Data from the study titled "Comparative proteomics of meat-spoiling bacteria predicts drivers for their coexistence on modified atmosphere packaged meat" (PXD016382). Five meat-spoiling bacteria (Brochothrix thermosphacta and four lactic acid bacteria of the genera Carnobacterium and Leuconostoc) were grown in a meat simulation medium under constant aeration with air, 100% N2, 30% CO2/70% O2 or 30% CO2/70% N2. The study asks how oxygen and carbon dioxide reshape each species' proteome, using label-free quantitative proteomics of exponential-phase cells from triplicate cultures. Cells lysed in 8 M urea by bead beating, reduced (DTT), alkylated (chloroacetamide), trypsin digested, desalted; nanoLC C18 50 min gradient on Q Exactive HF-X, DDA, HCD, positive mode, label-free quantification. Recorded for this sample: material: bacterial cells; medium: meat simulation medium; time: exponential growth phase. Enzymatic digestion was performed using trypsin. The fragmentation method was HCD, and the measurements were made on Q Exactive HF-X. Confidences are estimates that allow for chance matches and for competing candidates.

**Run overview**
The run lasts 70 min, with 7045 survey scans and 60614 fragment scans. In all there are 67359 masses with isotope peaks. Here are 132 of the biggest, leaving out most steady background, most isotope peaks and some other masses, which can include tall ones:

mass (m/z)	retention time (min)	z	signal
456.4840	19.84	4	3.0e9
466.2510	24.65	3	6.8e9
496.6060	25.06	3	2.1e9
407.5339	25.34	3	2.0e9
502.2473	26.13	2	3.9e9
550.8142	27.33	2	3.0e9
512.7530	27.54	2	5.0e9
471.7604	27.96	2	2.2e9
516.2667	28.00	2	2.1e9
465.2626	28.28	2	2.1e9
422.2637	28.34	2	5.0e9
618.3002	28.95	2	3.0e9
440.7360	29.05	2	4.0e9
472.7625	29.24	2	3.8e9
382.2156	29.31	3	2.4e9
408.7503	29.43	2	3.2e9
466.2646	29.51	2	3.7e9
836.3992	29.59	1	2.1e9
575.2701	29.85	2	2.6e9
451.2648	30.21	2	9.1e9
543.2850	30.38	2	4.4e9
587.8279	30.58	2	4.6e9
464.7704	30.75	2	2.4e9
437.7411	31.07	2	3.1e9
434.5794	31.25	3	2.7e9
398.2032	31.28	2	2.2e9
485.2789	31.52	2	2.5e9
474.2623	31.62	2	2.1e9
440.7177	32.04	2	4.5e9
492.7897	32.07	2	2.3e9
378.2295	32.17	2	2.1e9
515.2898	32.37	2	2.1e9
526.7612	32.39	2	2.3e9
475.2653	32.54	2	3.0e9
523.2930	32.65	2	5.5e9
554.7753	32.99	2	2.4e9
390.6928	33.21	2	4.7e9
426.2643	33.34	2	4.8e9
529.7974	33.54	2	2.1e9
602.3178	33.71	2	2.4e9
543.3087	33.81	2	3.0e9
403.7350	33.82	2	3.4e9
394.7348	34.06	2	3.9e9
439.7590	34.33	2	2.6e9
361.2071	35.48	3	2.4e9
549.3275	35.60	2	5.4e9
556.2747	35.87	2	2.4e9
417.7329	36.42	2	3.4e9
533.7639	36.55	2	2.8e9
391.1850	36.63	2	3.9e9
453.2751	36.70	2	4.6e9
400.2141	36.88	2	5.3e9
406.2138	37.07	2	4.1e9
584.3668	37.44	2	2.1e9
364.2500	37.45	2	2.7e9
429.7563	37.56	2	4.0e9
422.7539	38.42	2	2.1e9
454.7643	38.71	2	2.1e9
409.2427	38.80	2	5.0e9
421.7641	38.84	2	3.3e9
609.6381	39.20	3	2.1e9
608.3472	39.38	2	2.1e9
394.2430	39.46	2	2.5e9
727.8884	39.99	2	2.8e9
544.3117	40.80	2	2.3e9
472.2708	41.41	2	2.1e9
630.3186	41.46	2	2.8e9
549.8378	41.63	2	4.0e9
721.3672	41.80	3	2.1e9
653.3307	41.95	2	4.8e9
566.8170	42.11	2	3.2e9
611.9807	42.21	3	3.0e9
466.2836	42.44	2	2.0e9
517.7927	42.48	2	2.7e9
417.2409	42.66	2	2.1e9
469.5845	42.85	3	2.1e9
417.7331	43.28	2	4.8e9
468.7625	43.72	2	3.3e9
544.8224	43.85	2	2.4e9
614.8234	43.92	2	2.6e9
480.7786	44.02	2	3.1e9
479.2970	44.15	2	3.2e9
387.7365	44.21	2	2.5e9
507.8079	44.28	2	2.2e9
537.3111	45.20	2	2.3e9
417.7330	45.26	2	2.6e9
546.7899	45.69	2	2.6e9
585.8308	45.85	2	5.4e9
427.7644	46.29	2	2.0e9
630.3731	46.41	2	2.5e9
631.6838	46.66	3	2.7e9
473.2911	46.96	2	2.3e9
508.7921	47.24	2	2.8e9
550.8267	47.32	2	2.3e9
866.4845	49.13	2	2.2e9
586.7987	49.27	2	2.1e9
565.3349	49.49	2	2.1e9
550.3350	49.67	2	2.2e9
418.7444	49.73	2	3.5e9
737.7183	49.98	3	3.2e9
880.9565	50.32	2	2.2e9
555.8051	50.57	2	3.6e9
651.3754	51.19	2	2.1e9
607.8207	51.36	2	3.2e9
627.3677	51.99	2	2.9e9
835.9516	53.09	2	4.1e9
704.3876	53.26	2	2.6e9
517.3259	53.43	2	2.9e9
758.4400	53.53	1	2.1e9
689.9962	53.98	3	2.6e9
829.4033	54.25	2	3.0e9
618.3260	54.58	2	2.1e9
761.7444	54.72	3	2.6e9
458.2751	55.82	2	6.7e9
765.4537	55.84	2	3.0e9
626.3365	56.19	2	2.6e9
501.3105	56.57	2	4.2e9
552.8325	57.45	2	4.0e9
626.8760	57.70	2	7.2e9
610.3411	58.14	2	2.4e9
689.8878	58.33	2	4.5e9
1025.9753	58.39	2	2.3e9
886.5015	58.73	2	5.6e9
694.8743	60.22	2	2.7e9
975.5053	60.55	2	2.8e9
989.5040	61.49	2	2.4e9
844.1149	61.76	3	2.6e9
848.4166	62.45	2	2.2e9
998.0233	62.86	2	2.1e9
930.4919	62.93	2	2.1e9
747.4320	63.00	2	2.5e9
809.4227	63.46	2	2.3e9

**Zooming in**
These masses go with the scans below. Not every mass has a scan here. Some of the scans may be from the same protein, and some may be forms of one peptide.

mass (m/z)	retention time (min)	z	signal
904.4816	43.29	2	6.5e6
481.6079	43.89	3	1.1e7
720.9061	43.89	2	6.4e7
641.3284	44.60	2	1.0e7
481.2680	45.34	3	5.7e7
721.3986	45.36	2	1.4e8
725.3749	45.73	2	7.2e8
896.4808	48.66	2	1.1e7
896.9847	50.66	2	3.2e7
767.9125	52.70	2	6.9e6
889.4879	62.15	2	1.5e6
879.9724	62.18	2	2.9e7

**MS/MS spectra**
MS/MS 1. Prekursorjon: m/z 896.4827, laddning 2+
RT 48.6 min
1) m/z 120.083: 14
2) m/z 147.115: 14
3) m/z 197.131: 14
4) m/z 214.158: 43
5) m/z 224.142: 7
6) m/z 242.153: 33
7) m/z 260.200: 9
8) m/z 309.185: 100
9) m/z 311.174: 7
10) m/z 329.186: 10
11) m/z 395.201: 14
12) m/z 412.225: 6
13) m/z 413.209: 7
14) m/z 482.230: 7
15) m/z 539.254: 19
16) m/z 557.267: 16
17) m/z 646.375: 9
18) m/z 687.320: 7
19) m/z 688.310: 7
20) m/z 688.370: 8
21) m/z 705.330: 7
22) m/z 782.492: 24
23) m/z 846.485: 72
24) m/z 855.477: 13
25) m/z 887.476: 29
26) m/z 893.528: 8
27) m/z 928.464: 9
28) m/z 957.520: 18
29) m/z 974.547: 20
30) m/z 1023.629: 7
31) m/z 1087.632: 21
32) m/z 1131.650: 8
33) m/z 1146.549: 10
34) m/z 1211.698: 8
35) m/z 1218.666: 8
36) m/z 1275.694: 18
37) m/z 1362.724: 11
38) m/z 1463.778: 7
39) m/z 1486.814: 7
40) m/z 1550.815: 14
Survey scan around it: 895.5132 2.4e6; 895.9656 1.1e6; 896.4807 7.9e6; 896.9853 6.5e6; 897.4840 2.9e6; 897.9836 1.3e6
Matches: {"QLSTSGMIQPM(+15.99)QTLIK": "99%"}
Identified fragments: 147.115 [y1]; 214.158 [a2]; 224.142 [b2-H2O]; 242.153 [b2]; 260.200 [y2]; 311.174 [b3-H2O]; 329.186 [b3]; 412.225 [b4-H2O]; 413.209 [b4-NH3]; 557.267 [b6-NH3]; 687.320 [b7-H2O]; 688.310 [b7-NH3]; 705.330 [b7]; 782.492 [y7-CH4SO]; 846.485 [y7]; 887.476 [p-H2O^2+]; 928.464 [b9-H2O]; 957.520 [y8-NH3]; 974.547 [y8]; 1023.629 [y9-CH4SO]; 1087.632 [y9]; 1211.698 [y11-CH4SO]; 1218.666 [y10]; 1275.694 [y11]; 1362.724 [y12]; 1463.778 [y13]; 1486.814 [y14-CH4SO]; 1550.815 [y14]

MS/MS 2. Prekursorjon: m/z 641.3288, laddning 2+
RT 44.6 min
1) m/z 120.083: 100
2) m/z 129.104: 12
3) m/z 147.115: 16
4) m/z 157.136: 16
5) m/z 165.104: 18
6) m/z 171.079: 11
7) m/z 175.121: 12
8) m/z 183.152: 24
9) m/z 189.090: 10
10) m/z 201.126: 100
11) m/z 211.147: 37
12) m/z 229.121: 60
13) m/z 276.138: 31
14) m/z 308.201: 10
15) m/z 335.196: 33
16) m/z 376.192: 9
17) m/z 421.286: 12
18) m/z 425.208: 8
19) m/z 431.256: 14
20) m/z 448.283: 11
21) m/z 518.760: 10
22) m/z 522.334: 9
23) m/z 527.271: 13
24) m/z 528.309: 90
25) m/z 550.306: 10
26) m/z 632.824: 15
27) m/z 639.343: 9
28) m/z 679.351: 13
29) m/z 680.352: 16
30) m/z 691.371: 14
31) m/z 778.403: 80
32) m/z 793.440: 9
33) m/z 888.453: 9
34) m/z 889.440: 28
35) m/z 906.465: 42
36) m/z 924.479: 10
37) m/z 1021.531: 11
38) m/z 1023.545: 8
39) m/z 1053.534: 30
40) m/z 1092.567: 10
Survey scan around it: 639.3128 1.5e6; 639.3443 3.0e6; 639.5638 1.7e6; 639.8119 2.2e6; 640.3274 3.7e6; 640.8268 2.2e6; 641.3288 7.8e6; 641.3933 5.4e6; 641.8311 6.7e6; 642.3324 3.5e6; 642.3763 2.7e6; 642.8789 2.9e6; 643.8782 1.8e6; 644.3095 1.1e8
Matches: {"DLFQSNEISTK": "99%"}
Identified fragments: 120.083 [imm(F)]; 129.104 [y1-H2O]; 147.115 [y1]; 171.079 [int. ST-H2O]; 189.090 [int. ST]; 201.126 [a2]; 229.121 [b2]; 276.138 [int. FQ]; 335.196 [y3]; 376.192 [b3]; 431.256 [y4-NH3]; 448.283 [y4]; 518.760 [y9-NH3^2+]; 527.271 [y9^2+]; 691.371 [y6]; 778.403 [y7]; 888.453 [y8-H2O]; 889.440 [y8-NH3]; 906.465 [y8]; 1053.534 [y9]

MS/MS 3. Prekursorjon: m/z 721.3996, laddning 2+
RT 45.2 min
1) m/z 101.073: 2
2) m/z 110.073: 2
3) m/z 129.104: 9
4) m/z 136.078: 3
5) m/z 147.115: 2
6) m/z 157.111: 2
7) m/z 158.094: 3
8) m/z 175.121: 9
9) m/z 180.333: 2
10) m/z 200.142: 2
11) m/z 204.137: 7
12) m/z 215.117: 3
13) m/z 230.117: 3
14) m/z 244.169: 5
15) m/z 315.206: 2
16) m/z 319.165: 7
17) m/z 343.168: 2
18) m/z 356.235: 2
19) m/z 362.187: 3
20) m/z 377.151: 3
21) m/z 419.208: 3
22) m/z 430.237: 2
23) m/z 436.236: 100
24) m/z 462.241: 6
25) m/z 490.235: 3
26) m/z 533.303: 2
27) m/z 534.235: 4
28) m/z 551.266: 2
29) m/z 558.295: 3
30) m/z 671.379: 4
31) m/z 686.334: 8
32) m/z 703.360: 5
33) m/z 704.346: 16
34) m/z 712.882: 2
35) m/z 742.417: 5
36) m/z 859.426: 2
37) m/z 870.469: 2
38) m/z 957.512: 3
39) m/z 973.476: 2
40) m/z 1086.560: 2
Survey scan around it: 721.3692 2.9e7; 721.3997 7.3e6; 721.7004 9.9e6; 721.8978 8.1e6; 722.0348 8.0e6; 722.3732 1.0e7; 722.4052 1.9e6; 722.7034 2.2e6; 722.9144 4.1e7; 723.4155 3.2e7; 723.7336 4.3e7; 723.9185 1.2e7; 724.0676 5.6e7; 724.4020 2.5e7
Matches: {"KNILNYYTIN(+0.98)GK": "90%"}
Identified fragments: 129.104 [y1-H2O]; 136.078 [imm(Y)]; 147.115 [y1]; 204.137 [y2]; 319.165 [y3]; 356.235 [b3]; 533.303 [y5]; 712.882 [p-NH3^2+]; 859.426 [y7]; 973.476 [y8]; 1086.560 [y9]

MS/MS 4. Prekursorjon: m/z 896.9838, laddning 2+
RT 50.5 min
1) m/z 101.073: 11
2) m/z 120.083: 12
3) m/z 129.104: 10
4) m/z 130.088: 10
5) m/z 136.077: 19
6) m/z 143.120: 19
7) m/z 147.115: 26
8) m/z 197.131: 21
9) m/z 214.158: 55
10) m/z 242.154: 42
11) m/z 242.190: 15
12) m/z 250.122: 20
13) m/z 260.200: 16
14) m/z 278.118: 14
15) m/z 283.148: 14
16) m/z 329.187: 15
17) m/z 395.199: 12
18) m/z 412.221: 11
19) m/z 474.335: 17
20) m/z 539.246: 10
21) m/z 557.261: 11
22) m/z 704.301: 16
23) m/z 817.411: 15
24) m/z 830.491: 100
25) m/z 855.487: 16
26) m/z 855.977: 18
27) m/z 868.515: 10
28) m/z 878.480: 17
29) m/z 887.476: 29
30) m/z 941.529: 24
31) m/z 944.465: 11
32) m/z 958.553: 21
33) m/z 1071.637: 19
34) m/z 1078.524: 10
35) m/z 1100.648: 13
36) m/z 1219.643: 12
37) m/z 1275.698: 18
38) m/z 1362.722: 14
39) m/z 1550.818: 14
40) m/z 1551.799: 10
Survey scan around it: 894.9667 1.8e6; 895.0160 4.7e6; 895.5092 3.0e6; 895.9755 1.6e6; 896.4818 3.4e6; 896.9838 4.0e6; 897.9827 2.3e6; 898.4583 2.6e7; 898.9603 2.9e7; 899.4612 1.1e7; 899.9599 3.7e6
Matches: {"QLSTSGM(+15.99)IQPMQTLIK as its M+1 isotope": "99%"}
Identified fragments: 101.073 [a1]; 129.104 [y1-H2O]; 130.088 [y1-NH3]; 147.115 [y1]; 214.158 [a2]; 242.154 [b2]; 242.190 [y2-H2O]; 260.200 [y2]; 329.187 [b3]; 412.221 [b4-H2O]; 474.335 [y4]; 557.261 [b6-NH3]; 704.301 [b7-NH3]; 830.491 [y7]; 887.476 [p-H2O^2+]; 941.529 [y8-NH3]; 944.465 [b9-H2O]; 958.553 [y8]; 1071.637 [y9]; 1275.698 [y11]; 1362.722 [y12]; 1550.818 [y14]

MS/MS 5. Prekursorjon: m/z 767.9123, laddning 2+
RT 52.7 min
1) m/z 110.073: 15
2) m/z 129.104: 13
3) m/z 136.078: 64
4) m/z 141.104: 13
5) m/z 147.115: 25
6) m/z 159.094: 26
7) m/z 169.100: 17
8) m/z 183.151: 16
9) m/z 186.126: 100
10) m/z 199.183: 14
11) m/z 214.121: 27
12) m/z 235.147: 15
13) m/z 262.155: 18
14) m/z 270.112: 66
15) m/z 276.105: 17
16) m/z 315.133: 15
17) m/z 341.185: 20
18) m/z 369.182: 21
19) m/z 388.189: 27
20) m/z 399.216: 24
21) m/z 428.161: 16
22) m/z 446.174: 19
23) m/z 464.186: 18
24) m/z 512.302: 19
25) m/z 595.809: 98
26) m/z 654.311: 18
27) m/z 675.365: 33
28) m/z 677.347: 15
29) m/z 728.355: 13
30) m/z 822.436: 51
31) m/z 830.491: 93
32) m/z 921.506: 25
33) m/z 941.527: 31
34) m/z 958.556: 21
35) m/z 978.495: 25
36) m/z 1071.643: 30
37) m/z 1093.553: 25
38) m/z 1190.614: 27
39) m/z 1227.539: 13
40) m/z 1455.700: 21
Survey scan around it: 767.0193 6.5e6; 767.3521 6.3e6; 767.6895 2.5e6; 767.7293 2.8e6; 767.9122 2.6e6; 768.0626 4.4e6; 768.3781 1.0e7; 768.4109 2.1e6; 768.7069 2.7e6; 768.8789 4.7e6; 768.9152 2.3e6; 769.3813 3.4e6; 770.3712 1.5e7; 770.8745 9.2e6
Matches: {"STSGMIQPMQTLIK": "90%"}
Identified fragments: 129.104 [y1-H2O]; 147.115 [y1]; 276.105 [int. SGM]; 315.133 [b4-H2O]; 446.174 [b5-H2O]; 464.186 [b5]; 830.491 [y7]; 941.527 [y8-NH3]; 958.556 [y8]; 1071.643 [y9]

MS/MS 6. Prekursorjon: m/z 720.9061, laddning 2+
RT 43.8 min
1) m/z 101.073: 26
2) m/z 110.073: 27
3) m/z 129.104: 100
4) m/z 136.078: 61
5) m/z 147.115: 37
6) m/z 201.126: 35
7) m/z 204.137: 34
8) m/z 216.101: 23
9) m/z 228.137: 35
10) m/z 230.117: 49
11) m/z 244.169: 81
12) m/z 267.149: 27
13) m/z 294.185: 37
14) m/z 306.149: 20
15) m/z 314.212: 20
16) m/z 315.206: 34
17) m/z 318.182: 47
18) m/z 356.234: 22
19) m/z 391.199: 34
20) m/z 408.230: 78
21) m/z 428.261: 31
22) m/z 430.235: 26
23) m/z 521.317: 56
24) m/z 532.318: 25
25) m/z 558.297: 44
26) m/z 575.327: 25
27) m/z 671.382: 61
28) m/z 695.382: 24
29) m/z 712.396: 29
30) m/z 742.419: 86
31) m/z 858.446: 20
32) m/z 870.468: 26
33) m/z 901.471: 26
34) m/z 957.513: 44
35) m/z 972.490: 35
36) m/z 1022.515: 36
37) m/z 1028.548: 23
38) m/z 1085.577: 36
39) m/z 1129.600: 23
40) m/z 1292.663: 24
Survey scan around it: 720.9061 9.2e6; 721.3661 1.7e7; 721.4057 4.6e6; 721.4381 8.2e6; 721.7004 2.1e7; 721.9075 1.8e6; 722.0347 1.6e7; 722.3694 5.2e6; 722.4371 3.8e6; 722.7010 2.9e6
Relative to scan 3, the neutral mass is about 0.99 Da lighter. Recurring here: scan 3's b3, y1 and y2. Shifted by that mass: that scan's y3 to 318.182, y5 to 532.318, y7 to 858.446, y8 to 972.490, y9 to 1085.577.
Matches: {"KNILNYYTINGK": "99%"}
Identified fragments: 129.104 [y1-H2O]; 136.078 [imm(Y)]; 147.115 [y1]; 204.137 [y2]; 318.182 [y3]; 356.234 [b3]; 532.318 [y5]; 695.382 [y6]; 712.396 [p-NH3^2+]; 858.446 [y7]; 972.490 [y8]; 1085.577 [y9]
Likely also present: AGTMTTVHAYTASQALQDAPK, charge 3, m/z 721.37; its peaks: 230.117 [b3]; 244.169 [y2]; 315.206 [y3]; 430.235 [y4]; 558.297 [y5]; 671.382 [y6]; 742.419 [y7]; 957.513 [y9]; 1028.548 [y10]; 1129.600 [y11]; 1292.663 [y12]

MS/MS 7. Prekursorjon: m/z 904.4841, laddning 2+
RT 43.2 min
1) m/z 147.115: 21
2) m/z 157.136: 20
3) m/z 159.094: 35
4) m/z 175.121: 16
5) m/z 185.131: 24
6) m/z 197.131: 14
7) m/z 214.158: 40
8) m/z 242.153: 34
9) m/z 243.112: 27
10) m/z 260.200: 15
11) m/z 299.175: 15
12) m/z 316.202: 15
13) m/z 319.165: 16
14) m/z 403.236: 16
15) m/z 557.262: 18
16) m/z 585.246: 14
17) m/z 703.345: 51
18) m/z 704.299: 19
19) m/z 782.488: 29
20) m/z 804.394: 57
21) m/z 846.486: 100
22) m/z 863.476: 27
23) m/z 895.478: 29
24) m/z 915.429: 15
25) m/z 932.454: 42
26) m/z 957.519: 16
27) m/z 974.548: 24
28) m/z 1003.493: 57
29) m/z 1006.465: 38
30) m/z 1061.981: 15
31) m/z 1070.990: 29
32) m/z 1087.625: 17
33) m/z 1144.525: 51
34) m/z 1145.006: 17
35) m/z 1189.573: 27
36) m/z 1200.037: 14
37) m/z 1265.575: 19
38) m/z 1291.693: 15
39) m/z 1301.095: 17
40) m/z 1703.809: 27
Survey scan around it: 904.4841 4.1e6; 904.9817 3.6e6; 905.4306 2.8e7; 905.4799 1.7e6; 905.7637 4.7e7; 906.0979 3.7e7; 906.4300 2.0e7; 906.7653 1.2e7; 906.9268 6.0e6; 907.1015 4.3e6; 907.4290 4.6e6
Compared with scan 1, the neutral mass is about 16.00 Da heavier. The peaks in common include scan 1's b2, y1, y2, y7, y8 and y9. Shifted by that mass: scan 1's y11 to 1291.693.
Matches: {"QLSTSGM(+15.99)IQPM(+15.99)QTLIK": "90%"}
Identified fragments: 147.115 [y1]; 214.158 [a2]; 242.153 [b2]; 260.200 [y2]; 557.262 [b6-NH3]; 704.299 [b7-NH3]; 782.488 [y7-CH4SO]; 846.486 [y7]; 895.478 [p-H2O^2+]; 957.519 [y8-NH3]; 974.548 [y8]; 1087.625 [y9]; 1291.693 [y11]
Likely also present: IANQFEGGGHPMASGAWAQTGQDVER, charge 3, m/z 905.43; its peaks: 175.121 [y1]; 185.131 [b2]; 299.175 [b3]; 403.236 [y3]; 703.345 [b6]; 804.394 [y7]; 932.454 [y8]; 1003.493 [y9]; 1189.573 [y10]; 1703.809 [y16]

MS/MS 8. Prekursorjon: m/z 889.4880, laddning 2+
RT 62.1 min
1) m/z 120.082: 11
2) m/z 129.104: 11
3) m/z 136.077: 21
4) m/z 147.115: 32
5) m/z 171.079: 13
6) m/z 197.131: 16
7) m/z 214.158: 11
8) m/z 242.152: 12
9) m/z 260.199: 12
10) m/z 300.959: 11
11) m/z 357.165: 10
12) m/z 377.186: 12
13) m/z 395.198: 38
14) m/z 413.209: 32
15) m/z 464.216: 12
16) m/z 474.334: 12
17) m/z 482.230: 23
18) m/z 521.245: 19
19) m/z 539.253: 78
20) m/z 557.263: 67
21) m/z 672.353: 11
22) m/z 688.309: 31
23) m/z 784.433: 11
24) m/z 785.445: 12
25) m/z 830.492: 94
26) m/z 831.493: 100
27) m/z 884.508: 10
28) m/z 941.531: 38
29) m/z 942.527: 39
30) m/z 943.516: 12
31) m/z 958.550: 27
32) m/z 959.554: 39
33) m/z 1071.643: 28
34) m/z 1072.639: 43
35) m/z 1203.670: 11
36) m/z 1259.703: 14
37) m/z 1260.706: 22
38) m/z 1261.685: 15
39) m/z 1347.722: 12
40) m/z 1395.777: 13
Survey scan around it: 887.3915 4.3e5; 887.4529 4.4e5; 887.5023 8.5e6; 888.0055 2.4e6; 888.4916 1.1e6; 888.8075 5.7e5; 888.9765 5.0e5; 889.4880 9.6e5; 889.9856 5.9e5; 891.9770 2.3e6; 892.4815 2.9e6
Matches: {"QLSTSGMIQPMQTLIK as its M+2 isotope": "99%"}
Identified fragments: 129.104 [y1-H2O]; 147.115 [y1]; 214.158 [a2]; 242.152 [b2]; 260.199 [y2]; 357.165 [int. QPM]; 413.209 [b4-NH3]; 474.334 [y4]; 557.263 [b6-NH3]; 688.309 [b7-NH3]; 830.492 [y7]; 831.493 [y7 13C]; 941.531 [y8-NH3]; 942.527 [y8-NH3 13C]; 958.550 [y8]; 959.554 [y8 13C]; 1071.643 [y9]; 1072.639 [y9 13C]; 1259.703 [y11]; 1260.706 [y11 13C]

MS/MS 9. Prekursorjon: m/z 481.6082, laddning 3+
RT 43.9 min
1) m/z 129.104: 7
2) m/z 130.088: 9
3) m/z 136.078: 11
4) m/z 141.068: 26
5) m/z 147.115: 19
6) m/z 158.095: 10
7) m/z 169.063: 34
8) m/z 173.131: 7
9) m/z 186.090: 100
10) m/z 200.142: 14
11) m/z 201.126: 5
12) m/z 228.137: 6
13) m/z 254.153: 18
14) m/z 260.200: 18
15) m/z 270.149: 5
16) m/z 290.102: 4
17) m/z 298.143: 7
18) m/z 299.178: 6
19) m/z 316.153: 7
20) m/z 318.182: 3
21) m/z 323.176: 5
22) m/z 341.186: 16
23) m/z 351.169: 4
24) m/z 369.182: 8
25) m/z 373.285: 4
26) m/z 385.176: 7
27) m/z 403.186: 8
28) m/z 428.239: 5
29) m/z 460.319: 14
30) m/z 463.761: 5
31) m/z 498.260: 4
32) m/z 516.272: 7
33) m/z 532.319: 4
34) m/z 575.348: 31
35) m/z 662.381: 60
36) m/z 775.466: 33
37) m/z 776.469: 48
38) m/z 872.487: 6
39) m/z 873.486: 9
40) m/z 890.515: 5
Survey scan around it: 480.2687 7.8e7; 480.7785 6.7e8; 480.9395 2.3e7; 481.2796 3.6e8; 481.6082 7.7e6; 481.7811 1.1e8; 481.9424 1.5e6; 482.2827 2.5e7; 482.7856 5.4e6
Matches: {"KNILNYYTINGK as its M+2 isotope": "25%"}
Identified fragments: 130.088 [y1-NH3]; 136.078 [imm(Y)]; 147.115 [y1]; 318.182 [y3]; 532.319 [y5]

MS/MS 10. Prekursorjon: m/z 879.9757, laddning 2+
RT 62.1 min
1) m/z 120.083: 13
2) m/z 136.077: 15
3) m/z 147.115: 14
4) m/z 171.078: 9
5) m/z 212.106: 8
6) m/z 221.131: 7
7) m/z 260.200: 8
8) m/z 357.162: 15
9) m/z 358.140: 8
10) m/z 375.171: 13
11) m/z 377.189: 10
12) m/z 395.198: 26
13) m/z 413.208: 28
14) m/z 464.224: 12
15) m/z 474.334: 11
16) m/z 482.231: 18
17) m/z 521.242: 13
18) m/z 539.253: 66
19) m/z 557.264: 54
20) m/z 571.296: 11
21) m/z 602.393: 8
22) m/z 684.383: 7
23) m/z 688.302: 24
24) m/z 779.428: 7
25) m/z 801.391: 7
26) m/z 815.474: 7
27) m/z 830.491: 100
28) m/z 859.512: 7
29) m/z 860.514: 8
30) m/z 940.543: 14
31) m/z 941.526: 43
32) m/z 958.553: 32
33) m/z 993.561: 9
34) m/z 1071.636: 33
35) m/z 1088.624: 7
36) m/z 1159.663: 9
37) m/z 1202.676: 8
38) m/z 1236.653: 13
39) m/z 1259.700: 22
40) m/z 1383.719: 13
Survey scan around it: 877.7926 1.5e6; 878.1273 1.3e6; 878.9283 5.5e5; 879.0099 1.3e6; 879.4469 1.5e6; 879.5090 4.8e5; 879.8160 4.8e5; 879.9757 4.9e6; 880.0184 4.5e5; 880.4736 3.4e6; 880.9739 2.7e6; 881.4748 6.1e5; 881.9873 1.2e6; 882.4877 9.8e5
Compared with scan 5, this peptide measures about 224.13 Da heavier. The peaks in common include that scan's y1, y7, y8 and y9. Moved by the same mass: scan 5's b5 to 688.302 (b7 here).
Matches: {"(-17.03)-QLSTSGMIQPMQTLIK": "99%"}
Identified fragments: 147.115 [y1]; 260.200 [y2]; 357.162 [int. QPM]; 395.198 [b4-H2O]; 413.208 [b4]; 474.334 [y4]; 482.231 [b5-H2O]; 539.253 [b6-H2O]; 557.264 [b6]; 571.296 [int. PMQTL]; 602.393 [y5]; 684.383 [int. PMQTLI]; 688.302 [b7]; 801.391 [b8]; 830.491 [y7]; 940.543 [y8-H2O]; 941.526 [y8-NH3]; 958.553 [y8]; 1071.636 [y9]; 1202.676 [y10]; 1259.700 [y11]
Likely also present: NPYFNELTALYWAR, charge 2, m/z 879.44; its peaks: 212.106 [b2]; 375.171 [b3]; 779.428 [y6]; 993.561 [y8]; 1236.653 [y10]; 1383.719 [y11]

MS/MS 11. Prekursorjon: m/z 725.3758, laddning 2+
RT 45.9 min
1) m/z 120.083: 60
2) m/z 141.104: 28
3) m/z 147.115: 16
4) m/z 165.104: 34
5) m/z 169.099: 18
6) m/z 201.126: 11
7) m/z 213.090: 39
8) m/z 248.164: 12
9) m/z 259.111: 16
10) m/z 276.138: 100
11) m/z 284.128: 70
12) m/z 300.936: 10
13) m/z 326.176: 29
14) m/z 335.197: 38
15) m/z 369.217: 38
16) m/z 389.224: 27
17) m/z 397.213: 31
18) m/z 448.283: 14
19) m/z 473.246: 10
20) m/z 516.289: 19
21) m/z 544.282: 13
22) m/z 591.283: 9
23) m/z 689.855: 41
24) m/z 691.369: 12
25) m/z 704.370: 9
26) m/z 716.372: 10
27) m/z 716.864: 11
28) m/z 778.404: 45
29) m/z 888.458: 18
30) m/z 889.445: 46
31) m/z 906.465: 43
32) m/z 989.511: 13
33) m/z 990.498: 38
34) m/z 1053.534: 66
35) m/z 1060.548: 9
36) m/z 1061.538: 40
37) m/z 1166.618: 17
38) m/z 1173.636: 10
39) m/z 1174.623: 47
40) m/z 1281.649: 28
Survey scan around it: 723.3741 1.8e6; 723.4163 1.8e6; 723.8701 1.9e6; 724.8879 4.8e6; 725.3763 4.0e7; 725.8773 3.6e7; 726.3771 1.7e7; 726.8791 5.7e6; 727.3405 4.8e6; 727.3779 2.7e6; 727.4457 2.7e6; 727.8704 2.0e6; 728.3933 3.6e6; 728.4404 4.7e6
Compared with scan 2, the neutral mass is about 168.09 Da heavier. The peaks in common include scan 2's y1, y3, y4, y6, y7, y8 and y9. Moved by the same mass: scan 2's b2 to 397.213 (b4 here), b3 to 544.282 (b5 here).
Matches: {"APDLFQSNEISTK": "99%"}
Identified fragments: 120.083 [imm(F)]; 141.104 [a2]; 147.115 [y1]; 169.099 [b2]; 201.126 [int. IS]; 213.090 [int. PD]; 248.164 [y2]; 276.138 [int. FQ]; 284.128 [b3]; 326.176 [int. PDL]; 335.197 [y3]; 369.217 [a4]; 389.224 [int. LFQ]; 397.213 [b4]; 448.283 [y4]; 473.246 [int. PDLF]; 516.289 [a5]; 544.282 [b5]; 689.855 [y12^2+]; 691.369 [y6]; 716.372 [p-H2O^2+]; 716.864 [p-NH3^2+]; 778.404 [y7]; 888.458 [y8-H2O]; 889.445 [y8-NH3]; 906.465 [y8]; 1053.534 [y9]; 1166.618 [y10]; 1281.649 [y11]

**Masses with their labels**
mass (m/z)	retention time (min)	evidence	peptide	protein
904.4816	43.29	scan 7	QLSTSGM(+15.99)IQPM(+15.99)QTLIK	Glycerol-3-phosphate ABC transporter, periplasmic glycerol-3-phosphate-binding protein (TC 3.A.1.1.3) (A0ABM9V692)
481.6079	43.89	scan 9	KNILNYYTINGK as its M+2 isotope (only a guess)	Glycerol-3-phosphate ABC transporter, periplasmic glycerol-3-phosphate-binding protein (TC 3.A.1.1.3) (A0ABM9V692), if the peptide is right
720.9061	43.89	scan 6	KNILNYYTINGK	Glycerol-3-phosphate ABC transporter, periplasmic glycerol-3-phosphate-binding protein (TC 3.A.1.1.3) (A0ABM9V692)
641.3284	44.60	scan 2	DLFQSNEISTK	Glycerol-3-phosphate ABC transporter, periplasmic glycerol-3-phosphate-binding protein (TC 3.A.1.1.3) (A0ABM9V692)
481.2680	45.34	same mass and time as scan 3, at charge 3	KNILNYYTIN(+0.98)GK	Glycerol-3-phosphate ABC transporter, periplasmic glycerol-3-phosphate-binding protein (TC 3.A.1.1.3) (A0ABM9V692)
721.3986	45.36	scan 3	KNILNYYTIN(+0.98)GK	Glycerol-3-phosphate ABC transporter, periplasmic glycerol-3-phosphate-binding protein (TC 3.A.1.1.3) (A0ABM9V692)
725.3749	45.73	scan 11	APDLFQSNEISTK	Glycerol-3-phosphate ABC transporter, periplasmic glycerol-3-phosphate-binding protein (TC 3.A.1.1.3) (A0ABM9V692)
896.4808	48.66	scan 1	QLSTSGMIQPM(+15.99)QTLIK	Glycerol-3-phosphate ABC transporter, periplasmic glycerol-3-phosphate-binding protein (TC 3.A.1.1.3) (A0ABM9V692)
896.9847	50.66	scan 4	QLSTSGM(+15.99)IQPMQTLIK as its M+1 isotope	Glycerol-3-phosphate ABC transporter, periplasmic glycerol-3-phosphate-binding protein (TC 3.A.1.1.3) (A0ABM9V692)
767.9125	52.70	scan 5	STSGMIQPMQTLIK	Glycerol-3-phosphate ABC transporter, periplasmic glycerol-3-phosphate-binding protein (TC 3.A.1.1.3) (A0ABM9V692)
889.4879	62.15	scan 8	QLSTSGMIQPMQTLIK as its M+2 isotope	Glycerol-3-phosphate ABC transporter, periplasmic glycerol-3-phosphate-binding protein (TC 3.A.1.1.3) (A0ABM9V692)
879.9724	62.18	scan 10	(-17.03)-QLSTSGMIQPMQTLIK	Glycerol-3-phosphate ABC transporter, periplasmic glycerol-3-phosphate-binding protein (TC 3.A.1.1.3) (A0ABM9V692)

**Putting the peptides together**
- Scans 1, 2, 3, 4, 5, 6, 7, 8, 10 and 11: 5 peptides of Glycerol-3-phosphate ABC transporter, periplasmic glycerol-3-phosphate-binding protein (TC 3.A.1.1.3) (C122C_0020, A0ABM9V692). These scans cover residues 89-117 and 128-139 of its 442 residues. Scan 9 may belong here too.